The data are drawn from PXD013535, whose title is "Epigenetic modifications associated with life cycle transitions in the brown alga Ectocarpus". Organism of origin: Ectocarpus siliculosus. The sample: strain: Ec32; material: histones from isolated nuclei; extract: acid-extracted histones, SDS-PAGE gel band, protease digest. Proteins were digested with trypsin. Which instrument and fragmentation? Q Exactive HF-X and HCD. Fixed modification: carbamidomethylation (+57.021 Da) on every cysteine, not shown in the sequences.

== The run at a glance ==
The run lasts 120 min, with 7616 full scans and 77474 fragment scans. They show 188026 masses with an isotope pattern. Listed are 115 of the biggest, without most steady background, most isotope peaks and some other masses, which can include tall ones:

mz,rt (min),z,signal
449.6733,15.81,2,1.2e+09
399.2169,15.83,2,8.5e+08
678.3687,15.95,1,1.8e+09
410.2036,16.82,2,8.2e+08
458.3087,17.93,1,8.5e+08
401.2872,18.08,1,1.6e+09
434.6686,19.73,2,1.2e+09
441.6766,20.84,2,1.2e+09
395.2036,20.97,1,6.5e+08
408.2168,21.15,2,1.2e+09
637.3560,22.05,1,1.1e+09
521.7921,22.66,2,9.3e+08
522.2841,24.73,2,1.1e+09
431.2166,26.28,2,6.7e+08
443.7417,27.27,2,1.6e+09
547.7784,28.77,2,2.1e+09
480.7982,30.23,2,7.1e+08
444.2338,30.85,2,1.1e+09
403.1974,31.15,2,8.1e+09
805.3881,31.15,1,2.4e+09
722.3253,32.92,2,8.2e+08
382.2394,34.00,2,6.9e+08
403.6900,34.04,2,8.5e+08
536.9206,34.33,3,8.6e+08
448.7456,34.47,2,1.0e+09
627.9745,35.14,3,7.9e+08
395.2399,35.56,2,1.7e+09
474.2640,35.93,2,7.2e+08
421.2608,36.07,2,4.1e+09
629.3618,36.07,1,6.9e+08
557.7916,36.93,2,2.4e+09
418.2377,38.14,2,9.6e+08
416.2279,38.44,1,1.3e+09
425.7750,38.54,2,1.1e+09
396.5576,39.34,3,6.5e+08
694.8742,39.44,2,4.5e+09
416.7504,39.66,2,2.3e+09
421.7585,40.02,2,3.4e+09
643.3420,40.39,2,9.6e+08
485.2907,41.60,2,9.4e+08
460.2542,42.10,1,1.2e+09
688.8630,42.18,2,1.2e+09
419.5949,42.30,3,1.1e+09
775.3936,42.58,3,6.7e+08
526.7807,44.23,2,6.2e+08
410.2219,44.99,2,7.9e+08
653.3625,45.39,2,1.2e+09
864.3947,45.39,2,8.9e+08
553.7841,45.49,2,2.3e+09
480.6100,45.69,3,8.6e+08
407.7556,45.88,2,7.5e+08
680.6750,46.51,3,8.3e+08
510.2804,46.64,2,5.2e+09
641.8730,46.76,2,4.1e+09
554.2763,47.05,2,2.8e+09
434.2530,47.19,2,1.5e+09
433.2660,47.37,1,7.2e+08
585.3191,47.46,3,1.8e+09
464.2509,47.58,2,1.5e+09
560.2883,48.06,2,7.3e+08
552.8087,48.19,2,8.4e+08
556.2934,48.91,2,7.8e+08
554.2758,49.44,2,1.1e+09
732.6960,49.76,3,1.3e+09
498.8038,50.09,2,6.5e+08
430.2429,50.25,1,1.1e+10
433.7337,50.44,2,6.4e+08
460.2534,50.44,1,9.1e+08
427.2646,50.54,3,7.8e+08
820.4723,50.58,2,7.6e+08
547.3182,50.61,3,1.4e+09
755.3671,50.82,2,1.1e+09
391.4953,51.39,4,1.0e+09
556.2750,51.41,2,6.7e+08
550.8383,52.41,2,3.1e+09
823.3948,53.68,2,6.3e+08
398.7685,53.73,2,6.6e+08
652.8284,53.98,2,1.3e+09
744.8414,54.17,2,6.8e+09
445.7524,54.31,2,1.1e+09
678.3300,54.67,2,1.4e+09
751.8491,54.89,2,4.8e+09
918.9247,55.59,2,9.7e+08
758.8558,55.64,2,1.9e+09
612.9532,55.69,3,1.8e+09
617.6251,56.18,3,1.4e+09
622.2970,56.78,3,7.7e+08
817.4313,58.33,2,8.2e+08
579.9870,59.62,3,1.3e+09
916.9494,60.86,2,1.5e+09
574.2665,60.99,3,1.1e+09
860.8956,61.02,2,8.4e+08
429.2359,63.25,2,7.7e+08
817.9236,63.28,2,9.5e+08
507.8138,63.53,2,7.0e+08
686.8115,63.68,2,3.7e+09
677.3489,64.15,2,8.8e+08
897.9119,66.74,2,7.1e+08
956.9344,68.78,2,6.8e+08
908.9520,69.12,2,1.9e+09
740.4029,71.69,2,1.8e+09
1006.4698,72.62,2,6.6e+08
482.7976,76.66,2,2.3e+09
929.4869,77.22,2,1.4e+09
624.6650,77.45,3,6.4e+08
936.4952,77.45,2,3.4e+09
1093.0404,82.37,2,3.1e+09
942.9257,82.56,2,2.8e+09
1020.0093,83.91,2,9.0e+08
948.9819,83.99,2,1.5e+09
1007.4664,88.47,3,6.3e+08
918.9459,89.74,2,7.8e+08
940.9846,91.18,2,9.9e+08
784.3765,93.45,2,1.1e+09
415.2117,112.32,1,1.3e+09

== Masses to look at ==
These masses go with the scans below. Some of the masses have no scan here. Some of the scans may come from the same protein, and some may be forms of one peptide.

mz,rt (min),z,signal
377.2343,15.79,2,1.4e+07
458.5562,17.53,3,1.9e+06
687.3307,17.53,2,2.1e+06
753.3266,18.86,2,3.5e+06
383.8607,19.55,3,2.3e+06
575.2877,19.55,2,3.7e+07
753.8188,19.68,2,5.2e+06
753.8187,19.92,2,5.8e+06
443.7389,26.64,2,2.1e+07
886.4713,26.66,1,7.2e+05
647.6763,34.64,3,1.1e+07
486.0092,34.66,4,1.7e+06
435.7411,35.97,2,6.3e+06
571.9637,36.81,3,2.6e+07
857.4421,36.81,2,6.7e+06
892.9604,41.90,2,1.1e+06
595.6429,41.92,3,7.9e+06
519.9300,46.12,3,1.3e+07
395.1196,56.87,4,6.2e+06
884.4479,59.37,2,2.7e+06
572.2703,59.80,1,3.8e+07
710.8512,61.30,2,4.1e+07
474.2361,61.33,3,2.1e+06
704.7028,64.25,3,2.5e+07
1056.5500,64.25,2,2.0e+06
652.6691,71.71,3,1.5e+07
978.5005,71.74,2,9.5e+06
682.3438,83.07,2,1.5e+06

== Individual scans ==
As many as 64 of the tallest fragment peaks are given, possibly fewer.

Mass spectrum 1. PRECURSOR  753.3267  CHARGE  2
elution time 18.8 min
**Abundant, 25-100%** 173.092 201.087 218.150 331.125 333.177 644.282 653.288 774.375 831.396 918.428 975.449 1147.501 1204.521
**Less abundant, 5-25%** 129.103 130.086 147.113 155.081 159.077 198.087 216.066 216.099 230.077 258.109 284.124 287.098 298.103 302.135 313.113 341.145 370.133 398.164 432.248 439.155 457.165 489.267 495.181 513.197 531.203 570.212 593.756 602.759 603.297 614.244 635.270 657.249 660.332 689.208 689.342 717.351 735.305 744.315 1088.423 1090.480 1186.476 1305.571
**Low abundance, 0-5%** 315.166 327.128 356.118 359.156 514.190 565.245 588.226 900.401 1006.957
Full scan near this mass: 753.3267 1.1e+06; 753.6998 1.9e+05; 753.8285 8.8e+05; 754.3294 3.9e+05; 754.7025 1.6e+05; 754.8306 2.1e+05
Best match: AETGGDGSGGGGNGVDAK
Confidence in the match: 99%
From: NAD(P)-binding domain-containing protein (Esi_0120_0054, D7FIH3)
Assignments:
ion	m/z
y10+	831.40
b2+	201.09
y12+	975.45
a2+	173.09
y3+	333.18
y2+	218.15
y9+	774.38
int. TGGD	331.13
y15+	1204.52
y11+	918.43
y14+	1147.50
y16++	653.29
y16-H2O++	644.28
y8+	717.35
y13+	1090.48
y1+	147.11
b3+	302.14
int. TG	159.08
y16+	1305.57
y5+	489.27
y1-H2O+	129.10
precursor-H2O++	744.32
y7+	660.33
b6-H2O+	513.20
int. TGG	216.10
y4+	432.25
b8-H2O+	657.25
b4-H2O+	341.15
int. GGD	230.08
b6+	531.20
y1-NH3+	130.09
int. GGDG	287.10
b5-H2O+	398.16
y15-H2O++	593.76
b3-H2O+	284.12
y15++	602.76
b7-H2O+	570.21
int. TGG-H2O	198.09
b4+	359.16
y3-H2O+	315.17
y14-H2O++	565.25
b7+	588.23

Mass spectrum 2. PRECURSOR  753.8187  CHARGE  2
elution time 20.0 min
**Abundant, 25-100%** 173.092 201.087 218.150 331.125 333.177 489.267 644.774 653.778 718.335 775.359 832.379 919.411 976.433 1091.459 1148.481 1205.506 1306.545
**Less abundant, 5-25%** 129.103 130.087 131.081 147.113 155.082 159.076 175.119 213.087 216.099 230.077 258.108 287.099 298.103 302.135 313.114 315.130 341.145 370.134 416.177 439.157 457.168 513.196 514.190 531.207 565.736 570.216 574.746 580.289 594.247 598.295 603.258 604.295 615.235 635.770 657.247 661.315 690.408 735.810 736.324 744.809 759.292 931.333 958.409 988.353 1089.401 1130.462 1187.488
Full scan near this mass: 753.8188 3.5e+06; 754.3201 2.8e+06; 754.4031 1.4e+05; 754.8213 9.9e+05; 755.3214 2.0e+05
Relative to scan 1, this peptide measures about 0.98 Da heavier. Shared peaks include that scan's b2+, b3+, b6+, y1+, y2+, y3+ and y5+. Shifted by that mass: scan 1's y7+ to 661.32, y8+ to 718.34, y9+ to 775.36, y10+ to 832.38, y11+ to 919.41.
Best match: AETGGDGSGGGGN[Deamidated]GVDAK
Confidence in the match: 99%
From: NAD(P)-binding domain-containing protein (Esi_0120_0054, D7FIH3)
Assignments:
ion	m/z
y10+	832.38
b2+	201.09
y12+	976.43
a2+	173.09
y2+	218.15
y3+	333.18
y15+	1205.51
y5+	489.27
y11+	919.41
int. TGGD	331.13
y16++	653.78
y9+	775.36
y8+	718.34
y14+	1148.48
y13+	1091.46
y16-H2O++	644.77
y16+	1306.55
b3+	302.14
y1+	147.11
int. TG	159.08
precursor-H2O++	744.81
int. TGG	216.10
y7+	661.32
y1-H2O+	129.10
b6-H2O+	513.20
y15++	603.26
b4-H2O+	341.15
int. GGD	230.08
b6+	531.21
y1-NH3+	130.09
y6+	604.30
int. GGDG	287.10
y15-H2O+	1187.49
y14++	574.75
b7-H2O+	570.22
b8-H2O+	657.25
y15-H2O++	594.25
y14-H2O++	565.74
b5+	416.18
int. TG-CO	131.08
y14-H2O+	1130.46

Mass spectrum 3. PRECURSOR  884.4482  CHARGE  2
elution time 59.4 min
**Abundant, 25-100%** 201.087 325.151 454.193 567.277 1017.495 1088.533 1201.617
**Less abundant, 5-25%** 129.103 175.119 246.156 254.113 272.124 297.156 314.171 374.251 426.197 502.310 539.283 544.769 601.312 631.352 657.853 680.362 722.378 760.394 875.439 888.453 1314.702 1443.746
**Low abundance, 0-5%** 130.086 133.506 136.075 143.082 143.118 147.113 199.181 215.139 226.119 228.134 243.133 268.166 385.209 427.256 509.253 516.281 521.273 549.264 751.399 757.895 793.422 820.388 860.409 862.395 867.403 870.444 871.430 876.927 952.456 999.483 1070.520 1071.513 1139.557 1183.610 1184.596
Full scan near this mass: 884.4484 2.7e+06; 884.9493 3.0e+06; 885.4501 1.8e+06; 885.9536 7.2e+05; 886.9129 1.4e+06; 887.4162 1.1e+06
Best match: [Gln->pyro-Glu]-QAAAEILAEQEEQKAR
Confidence in the match: 99%
From: NAD(P)-binding domain-containing protein (Esi_0120_0054, D7FIH3)
Assignments:
ion	m/z
b5+	454.19
y9+	1088.53
y10+	1201.62
b4+	325.15
b6+	567.28
y8+	1017.50
int. AE	201.09
y7+	888.45
a4+	297.16
int. AAE	272.12
y11+	1314.70
b7+	680.36
y10++	601.31
b3+	254.11
y1+	175.12
y6+	760.39
y11++	657.85
y2+	246.16
y5+	631.35
y9++	544.77
y4+	502.31
a6+	539.28
y3+	374.25
a5+	426.20
int. AEI	314.17
precursor-H2O++	875.44
y12++	722.38
y12+	1443.75
b8+	751.40
y9-NH3+	1071.51
a3+	226.12
y8-H2O+	999.48
y10-NH3+	1184.60
y7-NH3+	871.43
y13++	757.90
b6-H2O+	549.26
int. AAEI	385.21
y7-H2O+	870.44
int. EI-CO	215.14
int. AA	143.08
y9-H2O+	1070.52
int. EI	243.13
y10-H2O+	1183.61
y8++	509.25
int. AEIL	427.26

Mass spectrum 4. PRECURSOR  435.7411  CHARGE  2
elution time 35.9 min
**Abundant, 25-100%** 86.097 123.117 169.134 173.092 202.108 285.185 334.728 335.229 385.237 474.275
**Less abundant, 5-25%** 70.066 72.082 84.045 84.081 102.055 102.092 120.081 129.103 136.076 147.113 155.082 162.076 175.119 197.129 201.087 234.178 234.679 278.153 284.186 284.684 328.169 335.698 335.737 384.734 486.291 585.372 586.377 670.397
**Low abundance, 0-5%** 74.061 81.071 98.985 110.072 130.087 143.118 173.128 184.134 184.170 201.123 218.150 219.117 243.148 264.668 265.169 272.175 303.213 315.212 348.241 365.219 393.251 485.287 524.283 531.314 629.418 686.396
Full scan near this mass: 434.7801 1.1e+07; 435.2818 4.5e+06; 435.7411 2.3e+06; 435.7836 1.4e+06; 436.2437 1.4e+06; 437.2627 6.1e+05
Best match: AEPVPVMK
Confidence in the match: 95%
From: NAD(P)-binding domain-containing protein (Esi_0120_0054, D7FIH3)
Assignments:
ion	m/z
a2+	173.09
y4+	474.28
b2+	201.09
imm P	70.07
imm E	102.06
y1-H2O+	129.10
imm V	72.08
y2+	278.15
y1+	147.11
y6+	670.40
imm K-NH3	84.08
y6++	335.70
imm E-H2O	84.05
int. PVM	328.17
y1-NH3+	130.09
int. PVPV	393.25

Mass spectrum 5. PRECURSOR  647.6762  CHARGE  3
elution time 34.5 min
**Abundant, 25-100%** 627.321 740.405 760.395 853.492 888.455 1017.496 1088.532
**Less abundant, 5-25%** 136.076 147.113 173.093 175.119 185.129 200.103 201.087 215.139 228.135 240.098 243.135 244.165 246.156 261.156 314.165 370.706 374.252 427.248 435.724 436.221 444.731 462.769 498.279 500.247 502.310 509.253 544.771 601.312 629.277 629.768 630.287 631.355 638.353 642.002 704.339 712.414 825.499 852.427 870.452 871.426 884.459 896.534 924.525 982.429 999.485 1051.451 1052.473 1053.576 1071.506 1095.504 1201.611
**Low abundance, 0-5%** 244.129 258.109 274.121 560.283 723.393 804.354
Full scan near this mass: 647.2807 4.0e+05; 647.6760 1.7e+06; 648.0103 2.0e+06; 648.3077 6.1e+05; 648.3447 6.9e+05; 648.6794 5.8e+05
Compared with scan 3, this peptide measures about 173.12 Da heavier. The peaks in common include scan 3's y6+, y7+, y8+, y8++, y9+, y9++, y10+ and y10++. Shifted by that mass: scan 3's b4+ to 498.28 (b5+ here), b5+ to 627.32 (b6+ here), b6+ to 740.41 (b7+ here), b7+ to 853.49 (b8+ here), b8+ to 924.53 (b9+ here).
Best match: RQAAAEILAEQEEQKAR
Confidence in the match: 99%
From: NAD(P)-binding domain-containing protein (Esi_0120_0054, D7FIH3)
Assignments:
ion	m/z
b7+	740.41
b6+	627.32
y9+	1088.53
y8+	1017.50
y6+	760.40
y7+	888.46
b8+	853.49
y5+	631.36
y1+	175.12
b7++	370.71
b9+	924.53
y9++	544.77
b10+	1053.58
int. AE	201.09
y10+	1201.61
y7-NH3+	871.43
y2+	246.16
y7-NH3++	436.22
y4+	502.31
b5+	498.28
precursor-NH3+++	642.00
int. QA	200.10
y8-H2O++	500.25
b6++	314.17
y3+	374.25
y10++	601.31
y8++	509.25
a7+	712.41
b9++	462.77
y7++	444.73
int. EI-CO	215.14
y7-H2O++	435.72
a8+	825.50
y8-H2O+	999.49
y9-NH3+	1071.51
y7-H2O+	870.45
int. EI	243.14
int. AE-CO	173.09
a9+	896.53
int. EQ-H2O	240.10
int. LA	185.13
int. EQ	258.11

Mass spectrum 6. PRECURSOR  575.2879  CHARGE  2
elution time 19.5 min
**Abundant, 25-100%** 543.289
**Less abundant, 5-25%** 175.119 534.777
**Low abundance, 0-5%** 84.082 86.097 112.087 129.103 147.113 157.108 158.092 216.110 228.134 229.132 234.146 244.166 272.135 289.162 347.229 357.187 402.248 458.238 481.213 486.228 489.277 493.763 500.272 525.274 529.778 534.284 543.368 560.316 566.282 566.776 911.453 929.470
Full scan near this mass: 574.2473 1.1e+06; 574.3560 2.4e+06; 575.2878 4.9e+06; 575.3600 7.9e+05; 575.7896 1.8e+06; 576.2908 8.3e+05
Best match: RAEEM[Oxidation]SAIAR
Confidence in the match: 90%
From: NAD(P)-binding domain-containing protein (Esi_0120_0054, D7FIH3)
Assignments:
ion	m/z
precursor-CH4SO++	543.29
y1+	175.12
precursor-NH3++	566.78
precursor-H2O++	566.28
y2-NH3+	229.13
imm L/I	86.10
y1-H2O+	157.11
a4+	458.24
y1-NH3+	158.09
imm R-NH3	112.09
b3+	357.19
y9-CH4SO+	929.47
b9-CH4SO+	911.45
b4+	486.23

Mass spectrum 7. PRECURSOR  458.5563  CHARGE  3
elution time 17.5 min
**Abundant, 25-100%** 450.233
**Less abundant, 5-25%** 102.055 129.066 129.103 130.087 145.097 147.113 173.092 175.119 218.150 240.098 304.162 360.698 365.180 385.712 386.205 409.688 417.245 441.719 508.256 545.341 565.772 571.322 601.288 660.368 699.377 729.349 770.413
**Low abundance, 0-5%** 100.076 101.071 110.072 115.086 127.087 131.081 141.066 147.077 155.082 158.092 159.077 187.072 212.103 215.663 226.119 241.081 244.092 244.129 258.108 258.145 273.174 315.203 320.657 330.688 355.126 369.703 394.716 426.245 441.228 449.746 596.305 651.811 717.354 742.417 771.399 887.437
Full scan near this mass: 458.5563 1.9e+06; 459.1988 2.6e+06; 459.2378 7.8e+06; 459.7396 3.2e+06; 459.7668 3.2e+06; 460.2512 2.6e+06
Best match: ATADGAGEKEEPAK
Confidence in the match: 99%
From: NAD(P)-binding domain-containing protein (Esi_0120_0054, D7FIH3)
Assignments:
ion	m/z
y1-H2O+	129.10
y1+	147.11
a2+	145.10
y12++	601.29
y11++	565.77
imm E	102.06
y1-NH3+	130.09
y10++	508.26
y2+	218.15
b2+	173.09
b3+	244.13
b3-H2O+	226.12
y3+	315.20
b2-H2O+	155.08
y13++	651.81

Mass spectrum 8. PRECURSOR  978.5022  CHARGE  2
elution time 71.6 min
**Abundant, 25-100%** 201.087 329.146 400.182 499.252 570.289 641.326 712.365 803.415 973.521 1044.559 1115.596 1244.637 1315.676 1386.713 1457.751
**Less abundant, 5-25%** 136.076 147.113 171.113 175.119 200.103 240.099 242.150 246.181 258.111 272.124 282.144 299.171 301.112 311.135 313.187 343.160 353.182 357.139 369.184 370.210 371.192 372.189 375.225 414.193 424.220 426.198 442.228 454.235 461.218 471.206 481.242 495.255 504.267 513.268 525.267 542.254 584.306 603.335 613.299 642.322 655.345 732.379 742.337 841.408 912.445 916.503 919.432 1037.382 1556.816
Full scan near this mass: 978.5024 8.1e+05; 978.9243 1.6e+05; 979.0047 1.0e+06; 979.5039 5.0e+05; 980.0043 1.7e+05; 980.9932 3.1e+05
Best match: AEQAVAAAEAAGIAEVEEVK
Confidence in the match: 99%
From: NAD(P)-binding domain-containing protein (Esi_0120_0054, D7FIH3)
Assignments:
ion	m/z
b4+	400.18
y15+	1457.75
b3+	329.15
y9+	973.52
y14+	1386.71
y13+	1315.68
y12+	1244.64
y11+	1115.60
y10+	1044.56
b5+	499.25
y7+	803.42
b6+	570.29
b7+	641.33
b2+	201.09
b8+	712.37
y4+	504.27
y5+	603.34
b9+	841.41
int. QA	200.10
int. QAV	299.17
y16+	1556.82
y1+	147.11
y6+	732.38
b10+	912.45
int. AVAA	313.19
b5-H2O+	481.24
int. AVA	242.15
b3-H2O+	311.14
y2+	246.18
y8+	916.50
int. AV	171.11
int. AAAE	343.16
int. EQ	258.11
a4+	372.19
int. AAE	272.12
int. QAVA	370.21
y3+	375.23
int. GIAE	371.19
int. EQ-H2O	240.10

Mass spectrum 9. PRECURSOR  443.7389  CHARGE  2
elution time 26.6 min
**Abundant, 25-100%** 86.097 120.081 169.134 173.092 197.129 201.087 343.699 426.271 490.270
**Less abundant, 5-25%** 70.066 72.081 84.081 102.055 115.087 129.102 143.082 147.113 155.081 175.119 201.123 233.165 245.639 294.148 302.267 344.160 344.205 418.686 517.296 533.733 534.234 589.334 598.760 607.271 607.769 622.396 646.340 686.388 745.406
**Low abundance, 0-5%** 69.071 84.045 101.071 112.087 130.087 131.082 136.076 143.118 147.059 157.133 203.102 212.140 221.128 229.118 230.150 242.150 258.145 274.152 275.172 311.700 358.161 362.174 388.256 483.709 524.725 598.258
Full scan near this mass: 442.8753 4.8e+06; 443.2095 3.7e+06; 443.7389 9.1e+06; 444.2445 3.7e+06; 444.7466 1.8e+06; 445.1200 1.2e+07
Against scan 4, this peptide measures about 16.00 Da heavier. Recurring here: scan 4's b2+ and y1+. Shifted by that mass, divided by the ion's charge: that scan's y2+ to 294.15, y4+ to 490.27, y6+ to 686.39, y6++ to 343.70.
Best match: AEPVPVM[Oxidation]K
Confidence in the match: 99%
From: NAD(P)-binding domain-containing protein (Esi_0120_0054, D7FIH3)
Assignments:
ion	m/z
y4+	490.27
a2+	173.09
b2+	201.09
y4-CH4SO+	426.27
y6++	343.70
imm P	70.07
imm V	72.08
imm E	102.06
y6+	686.39
y2+	294.15
y1-H2O+	129.10
y1+	147.11
y6-CH4SO+	622.40
y4++	245.64
imm K-NH3	84.08
y5+	589.33
y1-NH3+	130.09
y2-CH4SO+	230.15
imm E-H2O	84.05
y6-CH4SO++	311.70
Probable co-eluting peptide: AAVEELQK, charge 2, m/z 444.25; its peaks: b2+ 143.08, b3+ 242.15, y2+ 275.17, y3+ 388.26, y4+ 517.30, y5+ 646.34, y6+ 745.41

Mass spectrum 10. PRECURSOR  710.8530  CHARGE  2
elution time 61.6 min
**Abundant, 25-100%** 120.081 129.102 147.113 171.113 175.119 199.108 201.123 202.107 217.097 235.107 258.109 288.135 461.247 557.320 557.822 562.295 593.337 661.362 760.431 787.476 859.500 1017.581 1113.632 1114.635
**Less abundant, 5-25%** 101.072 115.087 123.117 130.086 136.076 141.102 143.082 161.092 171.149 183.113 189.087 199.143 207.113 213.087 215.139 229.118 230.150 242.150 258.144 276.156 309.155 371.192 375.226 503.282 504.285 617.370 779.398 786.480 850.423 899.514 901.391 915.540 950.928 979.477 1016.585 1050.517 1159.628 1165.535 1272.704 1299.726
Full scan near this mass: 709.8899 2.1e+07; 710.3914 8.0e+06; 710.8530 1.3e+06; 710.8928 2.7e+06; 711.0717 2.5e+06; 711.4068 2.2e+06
Best match: AALDAEAADFAEVK
Confidence in the match: 95%
From: NAD(P)-binding domain-containing protein (Esi_0120_0054, D7FIH3)
Assignments:
ion	m/z
imm F	120.08
y1-H2O+	129.10
y1+	147.11
y5+	593.34
b4+	371.19
b2+	143.08
y8+	850.42
y3+	375.23
y11+	1165.54
y1-NH3+	130.09
a2+	115.09
y10+	1050.52
y7+	779.40
y9+	979.48

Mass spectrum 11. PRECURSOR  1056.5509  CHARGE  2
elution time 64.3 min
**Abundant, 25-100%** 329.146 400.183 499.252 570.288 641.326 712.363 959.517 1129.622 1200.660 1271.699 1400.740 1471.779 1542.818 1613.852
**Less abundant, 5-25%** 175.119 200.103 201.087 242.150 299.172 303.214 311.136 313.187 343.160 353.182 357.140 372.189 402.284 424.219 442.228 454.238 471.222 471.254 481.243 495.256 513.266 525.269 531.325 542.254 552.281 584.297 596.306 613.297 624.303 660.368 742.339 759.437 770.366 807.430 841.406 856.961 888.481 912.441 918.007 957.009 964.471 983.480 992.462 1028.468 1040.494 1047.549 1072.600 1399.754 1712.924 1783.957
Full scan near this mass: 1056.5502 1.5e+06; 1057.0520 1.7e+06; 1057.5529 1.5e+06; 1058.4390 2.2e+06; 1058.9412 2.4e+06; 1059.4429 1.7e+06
Compared with scan 8, the neutral mass is about 156.10 Da heavier. Recurring here: that scan's b3+, b4+, b5+, b6+, b7+, b8+, b9+ and b10+. Moved by the same mass: that scan's y1+ to 303.21 (y2+ here), y2+ to 402.28 (y3+ here), y3+ to 531.33 (y4+ here), y4+ to 660.37 (y5+ here), y5+ to 759.44 (y6+ here).
Best match: AEQAVAAAEAAGIAEVEEVKR
Confidence in the match: 99%
From: NAD(P)-binding domain-containing protein (Esi_0120_0054, D7FIH3)
Assignments:
ion	m/z
b4+	400.18
y16+	1613.85
y10+	1129.62
y14+	1471.78
y15+	1542.82
y13+	1400.74
y12+	1271.70
y11+	1200.66
b3+	329.15
y8+	959.52
b5+	499.25
b7+	641.33
b6+	570.29
b8+	712.36
y1+	175.12
b9+	841.41
y17+	1712.92
b2+	201.09
y6+	759.44
b10+	912.44
y9+	1072.60
y7+	888.48
int. QAV	299.17
b5-H2O+	481.24
int. QA	200.10
y4+	531.33
y5+	660.37
a5+	471.25
y3+	402.28
y16++	807.43
b3-H2O+	311.14
b11+	983.48
a4+	372.19
int. AVAA	313.19
b6-H2O+	552.28
y2+	303.21
b12+	1040.49
b7-NH3+	624.30
int. AAAE	343.16
y17++	856.96
y18+	1783.96
int. AVA	242.15
precursor-H2O++	1047.55

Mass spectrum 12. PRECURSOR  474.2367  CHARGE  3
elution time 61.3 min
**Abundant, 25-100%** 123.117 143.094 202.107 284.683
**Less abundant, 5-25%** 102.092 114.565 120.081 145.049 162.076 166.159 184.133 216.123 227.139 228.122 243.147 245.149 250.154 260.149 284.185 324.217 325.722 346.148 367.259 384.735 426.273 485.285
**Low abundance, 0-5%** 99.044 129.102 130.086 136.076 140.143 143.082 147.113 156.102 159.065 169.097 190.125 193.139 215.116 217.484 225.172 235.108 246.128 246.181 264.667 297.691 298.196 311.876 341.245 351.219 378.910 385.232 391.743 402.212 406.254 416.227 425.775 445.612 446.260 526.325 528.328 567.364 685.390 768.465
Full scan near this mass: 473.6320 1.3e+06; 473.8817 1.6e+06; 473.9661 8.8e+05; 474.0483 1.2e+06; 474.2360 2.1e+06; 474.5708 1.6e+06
Best match: AALDAEAADFAEVK
Confidence in the match: 90%
From: NAD(P)-binding domain-containing protein (Esi_0120_0054, D7FIH3)
Assignments:
ion	m/z
imm F	120.08
y1+	147.11
y1-H2O+	129.10
y4+	446.26
y1-NH3+	130.09
y2+	246.18
b2+	143.08

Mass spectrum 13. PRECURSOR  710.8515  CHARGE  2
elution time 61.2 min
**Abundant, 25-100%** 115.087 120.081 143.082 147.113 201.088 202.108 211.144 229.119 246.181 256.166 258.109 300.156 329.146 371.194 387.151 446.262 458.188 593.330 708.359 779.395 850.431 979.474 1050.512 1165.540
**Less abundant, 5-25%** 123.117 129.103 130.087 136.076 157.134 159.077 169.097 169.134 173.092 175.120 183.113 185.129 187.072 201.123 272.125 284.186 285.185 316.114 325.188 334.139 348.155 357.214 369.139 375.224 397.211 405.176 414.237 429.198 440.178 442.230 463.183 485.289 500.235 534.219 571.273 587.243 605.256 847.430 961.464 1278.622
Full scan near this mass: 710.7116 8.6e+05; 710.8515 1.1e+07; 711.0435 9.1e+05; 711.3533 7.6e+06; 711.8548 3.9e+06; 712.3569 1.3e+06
Same neutral mass as scan 12, in a different charge state and at about the same time. Recurring here: that scan's b2+, y1+, y2+ and y4+.
Best match: AALDAEAADFAEVK
Confidence in the match: 99%
From: NAD(P)-binding domain-containing protein (Esi_0120_0054, D7FIH3)
Assignments:
ion	m/z
b2+	143.08
y8+	850.43
y11+	1165.54
y7+	779.40
y10+	1050.51
y9+	979.47
int. LD	229.12
int. ALD	300.16
a2+	115.09
b4+	371.19
y5+	593.33
y6+	708.36
y2+	246.18
b3+	256.17
y1+	147.11
imm F	120.08
int. AAD	258.11
y4+	446.26
int. AE	201.09
int. DAEA	387.15
y3+	375.22
y1-H2O+	129.10
int. AL-CO	157.13
int. DAE	316.11
int. AEA	272.13
int. DA	187.07
int. LD-CO	201.12
int. AL	185.13
y3-H2O+	357.21
b5+	442.23
y1-NH3+	130.09
b6+	571.27
int. AADF	405.18
int. FAE	348.16
y9-H2O+	961.46
int. LDAE	429.20
y12+	1278.62
int. DFAE	463.18
int. AE-CO	173.09
int. DA-CO	159.08
int. ADF	334.14
a5+	414.24

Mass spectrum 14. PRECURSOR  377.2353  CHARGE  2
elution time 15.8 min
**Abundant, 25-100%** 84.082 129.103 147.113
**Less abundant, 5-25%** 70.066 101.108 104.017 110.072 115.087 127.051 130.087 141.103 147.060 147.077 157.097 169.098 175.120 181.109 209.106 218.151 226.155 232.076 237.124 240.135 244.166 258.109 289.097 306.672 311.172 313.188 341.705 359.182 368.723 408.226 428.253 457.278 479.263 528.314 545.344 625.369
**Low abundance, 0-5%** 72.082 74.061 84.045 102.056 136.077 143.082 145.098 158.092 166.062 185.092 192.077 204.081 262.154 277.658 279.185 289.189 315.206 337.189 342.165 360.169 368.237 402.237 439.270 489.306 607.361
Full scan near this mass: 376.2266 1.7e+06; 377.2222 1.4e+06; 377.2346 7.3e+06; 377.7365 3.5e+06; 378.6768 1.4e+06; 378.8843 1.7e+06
Best match: KPAPAAAK
Confidence in the match: 75%
Close rivals: KPAAAPAK [15%]
Another sequence also explains some of the peaks.
From: Uncharacterized protein (Esi_0231_0015, D7FSC2), if the peptide is right
Assignments for the leading candidate:
ion	m/z
imm K-NH3	84.08
y1-H2O+	129.10
y1+	147.11
y7+	625.37
y5+	457.28
imm P	70.07
y7++	313.19
y1-NH3+	130.09
precursor-NH3++	368.72
int. APAA	311.17
y6+	528.31
a1+	101.11
int. APA	240.14
y2+	218.15
b2+	226.16
int. PAPAA	408.23
int. PAPAAA	479.26
int. PAPA	337.19
b7+	607.36
y3+	289.19
b3-H2O+	279.19

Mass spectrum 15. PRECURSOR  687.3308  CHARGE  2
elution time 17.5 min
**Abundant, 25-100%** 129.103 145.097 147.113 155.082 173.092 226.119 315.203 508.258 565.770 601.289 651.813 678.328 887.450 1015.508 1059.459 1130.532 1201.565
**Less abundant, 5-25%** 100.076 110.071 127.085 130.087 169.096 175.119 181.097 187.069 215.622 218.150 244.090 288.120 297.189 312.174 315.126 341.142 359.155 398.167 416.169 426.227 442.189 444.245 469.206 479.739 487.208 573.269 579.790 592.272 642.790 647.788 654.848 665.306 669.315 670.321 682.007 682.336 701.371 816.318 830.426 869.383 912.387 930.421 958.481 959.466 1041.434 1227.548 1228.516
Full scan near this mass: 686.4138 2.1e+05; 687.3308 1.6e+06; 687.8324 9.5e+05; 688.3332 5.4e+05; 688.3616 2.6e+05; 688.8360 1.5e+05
The same neutral mass as scan 7, in a different charge state and at about the same time. Recurring here: that scan's b2+, y1+, y2+, y3+, y10++, y11++, y12++ and y13++.
Best match: ATADGAGEKEEPAK
Confidence in the match: 99%
From: NAD(P)-binding domain-containing protein (Esi_0120_0054, D7FIH3)
Assignments:
ion	m/z
y3+	315.20
y12++	601.29
y8+	887.45
b2+	173.09
y10++	508.26
y10+	1015.51
a2+	145.10
y11++	565.77
y1+	147.11
y13++	651.81
b3-H2O+	226.12
b2-H2O+	155.08
precursor-H2O++	678.33
y11+	1130.53
y1-H2O+	129.10
b11+	1059.46
y12+	1201.57
b4+	359.16
y9+	958.48
y1-NH3+	130.09
y4+	444.25
b6-H2O+	469.21
b5-H2O+	398.17
y2+	218.15
b10+	930.42
b13+	1227.55
int. TAD	288.12
y7+	830.43
b4-H2O+	341.14
int. AD	187.07
int. PA	169.10
y3-H2O+	297.19

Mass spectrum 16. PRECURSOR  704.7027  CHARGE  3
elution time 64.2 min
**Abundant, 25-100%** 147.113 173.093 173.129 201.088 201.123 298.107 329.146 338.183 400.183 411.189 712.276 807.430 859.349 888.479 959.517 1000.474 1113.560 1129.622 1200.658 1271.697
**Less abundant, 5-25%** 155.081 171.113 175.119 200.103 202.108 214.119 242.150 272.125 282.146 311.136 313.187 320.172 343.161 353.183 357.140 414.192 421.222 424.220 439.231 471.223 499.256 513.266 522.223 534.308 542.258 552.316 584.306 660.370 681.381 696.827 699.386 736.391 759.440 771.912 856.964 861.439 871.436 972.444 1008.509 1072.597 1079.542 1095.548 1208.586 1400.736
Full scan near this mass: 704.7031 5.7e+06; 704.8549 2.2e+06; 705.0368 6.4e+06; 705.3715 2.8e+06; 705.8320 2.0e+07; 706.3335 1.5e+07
The same neutral mass as scan 11, in a different charge state and at about the same time. Recurring here: that scan's y8+, y9+, y10+, y11+, y12+, y13+, y16++ and y17++.
Best match: AEQAVAAAEAAGIAEVEEVKR
Confidence in the match: 99%
From: NAD(P)-binding domain-containing protein (Esi_0120_0054, D7FIH3)
Assignments:
ion	m/z
y8+	959.52
y10+	1129.62
b3+	329.15
b2+	201.09
b4+	400.18
y11+	1200.66
a2+	173.09
y16++	807.43
y7+	888.48
y12+	1271.70
int. AAE	272.13
y6+	759.44
int. AAAE	343.16
y14++	736.39
y1+	175.12
y5+	660.37
y15++	771.91
int. AVA	242.15
y9+	1072.60
int. AAG	200.10
b5+	499.26
y17++	856.96
y13+	1400.74
int. AAA	214.12
b3-H2O+	311.14
int. AVAA	313.19

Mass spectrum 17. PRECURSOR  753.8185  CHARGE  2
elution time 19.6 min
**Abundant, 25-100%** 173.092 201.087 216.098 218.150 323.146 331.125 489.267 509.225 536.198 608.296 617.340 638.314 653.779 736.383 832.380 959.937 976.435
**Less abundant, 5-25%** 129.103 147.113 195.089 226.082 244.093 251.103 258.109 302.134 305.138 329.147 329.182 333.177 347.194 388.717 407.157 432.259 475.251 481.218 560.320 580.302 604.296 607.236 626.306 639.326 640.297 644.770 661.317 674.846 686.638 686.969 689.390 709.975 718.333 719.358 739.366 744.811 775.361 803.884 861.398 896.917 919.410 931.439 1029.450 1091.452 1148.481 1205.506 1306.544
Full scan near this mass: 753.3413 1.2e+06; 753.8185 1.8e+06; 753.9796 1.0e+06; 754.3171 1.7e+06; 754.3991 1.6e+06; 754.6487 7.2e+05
The same precursor as scan 2 and at about the same time. Shared peaks include scan 2's y10+, y11+, y12+, y13+, y14+, y15+, y16+ and y16++.
Best match: AETGGDGSGGGGN[Deamidated]GVDAK
Confidence in the match: 99%
From: NAD(P)-binding domain-containing protein (Esi_0120_0054, D7FIH3)
Assignments:
ion	m/z
y10+	832.38
b2+	201.09
y2+	218.15
y12+	976.44
y5+	489.27
int. TGG	216.10
y16++	653.78
a2+	173.09
int. TGGD	331.13
y9+	775.36
y15+	1205.51
y3+	333.18
y11+	919.41
y1+	147.11
y8+	718.33
precursor-H2O++	744.81
y14+	1148.48
y16+	1306.54
y1-H2O+	129.10
y13+	1091.45
b3+	302.13
y6+	604.30
y16-H2O++	644.77
int. GN[Deamidated]GV	329.15
y7+	661.32

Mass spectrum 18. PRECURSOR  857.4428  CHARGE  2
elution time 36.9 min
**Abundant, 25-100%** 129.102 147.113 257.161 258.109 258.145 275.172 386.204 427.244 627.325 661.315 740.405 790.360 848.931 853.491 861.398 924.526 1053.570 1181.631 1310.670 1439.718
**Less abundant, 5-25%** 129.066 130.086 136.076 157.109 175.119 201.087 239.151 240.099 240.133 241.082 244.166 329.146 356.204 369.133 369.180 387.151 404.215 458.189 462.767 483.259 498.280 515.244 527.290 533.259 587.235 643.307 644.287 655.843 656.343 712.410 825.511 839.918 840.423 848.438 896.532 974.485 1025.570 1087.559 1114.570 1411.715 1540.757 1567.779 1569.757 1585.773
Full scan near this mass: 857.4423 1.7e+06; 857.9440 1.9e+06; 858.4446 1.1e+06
Against scan 5, this peptide measures about 227.14 Da lighter. Recurring here: that scan's b5+, b6+, b7+, b8+, b9+, b9++ and b10+. Shifted by that mass: that scan's y3+ to 147.11 (y1+ here), y4+ to 275.17 (y2+ here), y5+ to 404.22 (y3+ here), y6+ to 533.26 (y4+ here), y7+ to 661.32 (y5+ here).
Best match: RQAAAEILAEQEEQK
Confidence in the match: 99%
From: NAD(P)-binding domain-containing protein (Esi_0120_0054, D7FIH3)
Assignments:
ion	m/z
precursor-NH3++	848.93
b8+	853.49
b13+	1439.72
b10+	1053.57
b9+	924.53
y2-NH3+	258.15
y2+	275.17
b7+	740.41
b12+	1310.67
b6+	627.33
y1-H2O+	129.10
y3-H2O+	386.20
y2-H2O+	257.16
b11+	1181.63
y1+	147.11
y5+	661.32
y7+	861.40
b4+	427.24
int. EQ	258.11
y6+	790.36
y8+	974.49
y4+	533.26
y3+	404.22
b14+	1567.78
b9++	462.77
y1-NH3+	130.09
precursor-H2O++	848.44
int. EQ-H2O	240.10
int. EQE	387.15
b10++	527.29
y5-NH3+	644.29
b5+	498.28
b12++ 13C	656.34
y13-H2O+	1411.72
b12++	655.84
y5-H2O+	643.31
int. AEQ	329.15
y9+	1087.56
a7+	712.41
a10+	1025.57
a9+	896.53
y4-H2O+	515.24
int. AE	201.09
b3+	356.20
y14-NH3+	1540.76
int. AEQE	458.19

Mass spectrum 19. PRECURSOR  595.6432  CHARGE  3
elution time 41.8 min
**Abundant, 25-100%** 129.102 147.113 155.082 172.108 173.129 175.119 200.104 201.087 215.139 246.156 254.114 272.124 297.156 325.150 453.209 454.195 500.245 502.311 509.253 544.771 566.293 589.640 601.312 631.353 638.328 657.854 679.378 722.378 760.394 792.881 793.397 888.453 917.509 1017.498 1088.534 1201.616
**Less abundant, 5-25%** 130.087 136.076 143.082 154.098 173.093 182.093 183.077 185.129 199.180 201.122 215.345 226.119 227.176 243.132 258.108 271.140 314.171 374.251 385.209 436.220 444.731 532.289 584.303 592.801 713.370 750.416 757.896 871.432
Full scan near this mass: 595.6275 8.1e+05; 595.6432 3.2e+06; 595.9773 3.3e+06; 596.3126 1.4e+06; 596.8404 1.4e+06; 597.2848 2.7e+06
Against scan 3, the neutral mass is about 17.03 Da heavier. Shared peaks include that scan's y8++, y9+, y9++, y10+, y10++, y11++, y12++ and y13++. Shifted by that mass: that scan's b3+ to 271.14, b6+ to 584.30.
Best match: QAAAEILAEQEEQKAR
Confidence in the match: 99%
From: NAD(P)-binding domain-containing protein (Esi_0120_0054, D7FIH3)
Assignments:
ion	m/z
y10++	601.31
y9+	1088.53
y9++	544.77
precursor-H2O+++	589.64
b6-H2O+	566.29
y7+	888.45
y6+	760.39
int. AE	201.09
y8+	1017.50
y11++	657.85
b3-NH3+	254.11
b4-NH3+	325.15
b5-H2O+	453.21
y1+	175.12
y5+	631.35
int. AAE	272.12
b5-NH3+	454.20
b7-H2O+	679.38
a2+	172.11
y10+	1201.62
b2+	200.10
int. EI-CO	215.14
y12++	722.38
y8++	509.25
y2+	246.16
y4+	502.31
y8-H2O++	500.25
y10-NH3++	592.80
int. AEI	314.17
b2-H2O+	182.09
y7-NH3++	436.22
int. AA	143.08
int. AE-CO	173.09
b8-H2O+	750.42
int. IL-CO	199.18
y13++	757.90
y12-H2O++	713.37
int. AAEI	385.21
y7-NH3+	871.43
y3+	374.25
int. LA	185.13
int. EI	243.13
b6+	584.30
b2-NH3+	183.08
b3+	271.14
y7++	444.73
int. EQ	258.11
int. IL	227.18

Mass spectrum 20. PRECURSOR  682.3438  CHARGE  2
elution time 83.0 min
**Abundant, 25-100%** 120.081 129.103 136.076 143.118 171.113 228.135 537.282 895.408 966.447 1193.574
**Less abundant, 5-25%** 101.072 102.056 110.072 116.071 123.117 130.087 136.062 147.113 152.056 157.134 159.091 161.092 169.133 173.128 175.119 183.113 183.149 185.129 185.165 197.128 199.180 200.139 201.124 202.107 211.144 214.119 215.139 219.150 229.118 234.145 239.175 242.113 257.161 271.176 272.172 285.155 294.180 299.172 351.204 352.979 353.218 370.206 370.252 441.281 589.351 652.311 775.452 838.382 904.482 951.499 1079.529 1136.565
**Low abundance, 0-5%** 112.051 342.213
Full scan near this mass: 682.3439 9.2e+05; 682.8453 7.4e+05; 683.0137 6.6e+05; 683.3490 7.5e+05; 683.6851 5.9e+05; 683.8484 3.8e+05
Best match: AVGGLAGWDWGFK
Confidence in the match: 99%
From: NAD(P)-binding domain-containing protein (Esi_0120_0054, D7FIH3)
Assignments:
ion	m/z
a2+	143.12
imm F	120.08
y7+	895.41
y8+	966.45
b2+	171.11
y11+	1193.57
b3+	228.14
y4+	537.28
y1-H2O+	129.10
int. GGLA	299.17
y1+	147.11
int. LA-CO	157.13
y3+	351.20
y5+	652.31
b4+	285.16
int. LA	185.13
y1-NH3+	130.09
imm W	159.09
y6+	838.38
y10+	1136.57
y9+	1079.53
a3+	200.14
y2+	294.18
int. VGG	214.12
a4+	257.16

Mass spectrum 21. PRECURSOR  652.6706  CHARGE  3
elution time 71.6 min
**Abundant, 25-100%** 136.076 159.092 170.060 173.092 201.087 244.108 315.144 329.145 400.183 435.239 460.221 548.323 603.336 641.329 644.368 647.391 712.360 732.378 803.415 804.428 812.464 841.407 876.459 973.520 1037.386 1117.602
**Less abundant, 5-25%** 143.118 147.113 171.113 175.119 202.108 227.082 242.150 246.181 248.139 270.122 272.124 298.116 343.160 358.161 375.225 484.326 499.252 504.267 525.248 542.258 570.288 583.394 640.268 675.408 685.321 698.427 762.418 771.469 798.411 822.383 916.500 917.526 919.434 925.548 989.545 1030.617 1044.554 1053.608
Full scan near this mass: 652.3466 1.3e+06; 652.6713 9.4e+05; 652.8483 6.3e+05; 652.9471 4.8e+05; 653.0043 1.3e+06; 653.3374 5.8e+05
Same neutral mass as scan 8, in a different charge state and at about the same time. Recurring here: that scan's y3+, y4+, y5+, y6+, y7+, y8+, y9+ and y10+.
Best match: AEQAVAAAEAAGIAEVEEVK
Confidence in the match: 99%
From: NAD(P)-binding domain-containing protein (Esi_0120_0054, D7FIH3)
Assignments:
ion	m/z
y7+	803.42
y9+	973.52
b2+	201.09
y6+	732.38
b7+	641.33
b8+	712.36
b3+	329.15
b4+	400.18
a2+	173.09
y5+	603.34
b9+	841.41
b5+	499.25
y1+	147.11
y4+	504.27
y10+	1044.55
int. AAAE	343.16
b6+	570.29
y2+	246.18
int. AVA	242.15
y8+	916.50
int. AAE	272.12
y3+	375.23
int. EVE	358.16
Probable co-eluting peptide: WGALNDVILM[Oxidation]R, charge 2, m/z 652.35; its peaks: y1+ 175.12, b2+ 244.11, b3+ 315.14, y3+ 435.24, y4+ 548.32, y5+ 647.39, y6+ 762.42, y7+ 876.46, y8+ 989.55, y10+ 1117.60

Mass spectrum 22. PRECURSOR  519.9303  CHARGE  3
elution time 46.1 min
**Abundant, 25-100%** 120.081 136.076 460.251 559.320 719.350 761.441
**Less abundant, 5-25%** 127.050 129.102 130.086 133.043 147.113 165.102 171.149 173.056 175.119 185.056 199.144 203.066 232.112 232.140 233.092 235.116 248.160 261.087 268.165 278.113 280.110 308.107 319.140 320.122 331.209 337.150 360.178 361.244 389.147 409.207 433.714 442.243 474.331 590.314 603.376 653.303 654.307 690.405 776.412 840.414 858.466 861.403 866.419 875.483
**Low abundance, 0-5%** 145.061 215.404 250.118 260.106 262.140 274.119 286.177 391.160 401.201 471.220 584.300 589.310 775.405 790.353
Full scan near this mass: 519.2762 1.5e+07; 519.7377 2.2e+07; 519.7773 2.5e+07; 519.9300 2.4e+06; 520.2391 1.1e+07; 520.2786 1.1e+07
Against scan 18, the neutral mass is about 156.10 Da lighter. Shared peaks include that scan's y1+, y6+ and y7+. Shifted by that mass: that scan's b6+ to 471.22 (b5+ here), b7+ to 584.30 (b6+ here).
Best match: QAAAEILAEQEEQK
Confidence in the match: 50%
From: NAD(P)-binding domain-containing protein (Esi_0120_0054, D7FIH3), if the peptide is right
Assignments:
ion	m/z
y1+	147.11
y1-H2O+	129.10
y1-NH3+	130.09
y7+	861.40
b6+	584.30
b5+	471.22
y6+	790.35
Probable co-eluting peptide: YNASELLTK, charge 2, m/z 519.78; its peaks: y2+ 248.16, b2+ 278.11, y3+ 361.24, y4+ 474.33, y6+ 690.41, y7+ 761.44, y8+ 875.48

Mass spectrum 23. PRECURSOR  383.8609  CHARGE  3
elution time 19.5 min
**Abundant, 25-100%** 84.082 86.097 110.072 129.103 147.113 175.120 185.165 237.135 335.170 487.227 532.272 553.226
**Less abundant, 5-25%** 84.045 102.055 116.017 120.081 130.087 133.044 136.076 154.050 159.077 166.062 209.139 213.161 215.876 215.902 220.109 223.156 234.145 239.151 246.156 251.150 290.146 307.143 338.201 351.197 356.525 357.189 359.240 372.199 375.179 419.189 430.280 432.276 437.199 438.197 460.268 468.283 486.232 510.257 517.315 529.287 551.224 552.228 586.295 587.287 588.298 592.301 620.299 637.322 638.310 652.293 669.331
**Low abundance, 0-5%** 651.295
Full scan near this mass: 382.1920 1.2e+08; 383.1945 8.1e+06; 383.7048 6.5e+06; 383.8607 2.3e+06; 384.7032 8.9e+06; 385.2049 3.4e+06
Same neutral mass as scan 6, at another charge and at about the same time. The peaks in common include scan 6's b3+, b4+ and y1+.
Best match: RAEEM[Oxidation]SAIAR
Confidence in the match: 99%
From: NAD(P)-binding domain-containing protein (Esi_0120_0054, D7FIH3)
Assignments:
ion	m/z
imm L/I	86.10
y1+	175.12
y3+	359.24
b4+	486.23
y2+	246.16
y5+	517.32
y4+	430.28
b3+	357.19
imm E-H2O	84.05
imm E	102.06

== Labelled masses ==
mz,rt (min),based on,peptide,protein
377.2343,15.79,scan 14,KPAPAAAK (uncertain),"Uncharacterized protein (D7FSC2), if the peptide is right"
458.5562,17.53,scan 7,ATADGAGEKEEPAK,NAD(P)-binding domain-containing protein (D7FIH3)
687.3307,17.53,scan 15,ATADGAGEKEEPAK,NAD(P)-binding domain-containing protein (D7FIH3)
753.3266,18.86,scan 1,AETGGDGSGGGGNGVDAK,NAD(P)-binding domain-containing protein (D7FIH3)
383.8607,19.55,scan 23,RAEEM[Oxidation]SAIAR,NAD(P)-binding domain-containing protein (D7FIH3)
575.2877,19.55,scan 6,RAEEM[Oxidation]SAIAR,NAD(P)-binding domain-containing protein (D7FIH3)
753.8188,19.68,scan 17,AETGGDGSGGGGN[Deamidated]GVDAK,NAD(P)-binding domain-containing protein (D7FIH3)
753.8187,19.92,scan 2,AETGGDGSGGGGN[Deamidated]GVDAK,NAD(P)-binding domain-containing protein (D7FIH3)
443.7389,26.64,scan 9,AEPVPVM[Oxidation]K,NAD(P)-binding domain-containing protein (D7FIH3)
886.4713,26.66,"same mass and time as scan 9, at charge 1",AEPVPVM[Oxidation]K,NAD(P)-binding domain-containing protein (D7FIH3)
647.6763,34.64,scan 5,RQAAAEILAEQEEQKAR,NAD(P)-binding domain-containing protein (D7FIH3)
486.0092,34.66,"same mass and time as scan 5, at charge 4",RQAAAEILAEQEEQKAR,NAD(P)-binding domain-containing protein (D7FIH3)
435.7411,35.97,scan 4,AEPVPVMK,NAD(P)-binding domain-containing protein (D7FIH3)
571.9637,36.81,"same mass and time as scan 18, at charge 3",RQAAAEILAEQEEQK,NAD(P)-binding domain-containing protein (D7FIH3)
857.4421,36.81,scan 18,RQAAAEILAEQEEQK,NAD(P)-binding domain-containing protein (D7FIH3)
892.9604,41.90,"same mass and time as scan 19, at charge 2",QAAAEILAEQEEQKAR,NAD(P)-binding domain-containing protein (D7FIH3)
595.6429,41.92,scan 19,QAAAEILAEQEEQKAR,NAD(P)-binding domain-containing protein (D7FIH3)
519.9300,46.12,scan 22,QAAAEILAEQEEQK (uncertain),"NAD(P)-binding domain-containing protein (D7FIH3), if the peptide is right"
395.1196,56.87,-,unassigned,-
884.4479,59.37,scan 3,[Gln->pyro-Glu]-QAAAEILAEQEEQKAR,NAD(P)-binding domain-containing protein (D7FIH3)
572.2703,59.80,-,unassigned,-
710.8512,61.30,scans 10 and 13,AALDAEAADFAEVK,NAD(P)-binding domain-containing protein (D7FIH3)
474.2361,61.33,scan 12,AALDAEAADFAEVK,NAD(P)-binding domain-containing protein (D7FIH3)
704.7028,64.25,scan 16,AEQAVAAAEAAGIAEVEEVKR,NAD(P)-binding domain-containing protein (D7FIH3)
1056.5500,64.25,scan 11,AEQAVAAAEAAGIAEVEEVKR,NAD(P)-binding domain-containing protein (D7FIH3)
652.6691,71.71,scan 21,AEQAVAAAEAAGIAEVEEVK,NAD(P)-binding domain-containing protein (D7FIH3)
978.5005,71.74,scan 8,AEQAVAAAEAAGIAEVEEVK,NAD(P)-binding domain-containing protein (D7FIH3)
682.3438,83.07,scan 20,AVGGLAGWDWGFK,NAD(P)-binding domain-containing protein (D7FIH3)

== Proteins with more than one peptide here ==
- Scans 1, 2, 3, 4, 5, 6, 7, 8, 9, 10, 11, 12, 13, 15, 16, 17, 18, 19, 20, 21 and 23: 11 peptides of NAD(P)-binding domain-containing protein (Esi_0120_0054, D7FIH3). These scans cover residues 66-79, 87-99, 112-137, 141-154, 163-199 and 212-221 of its 928 residues. Scan 22 may belong here too.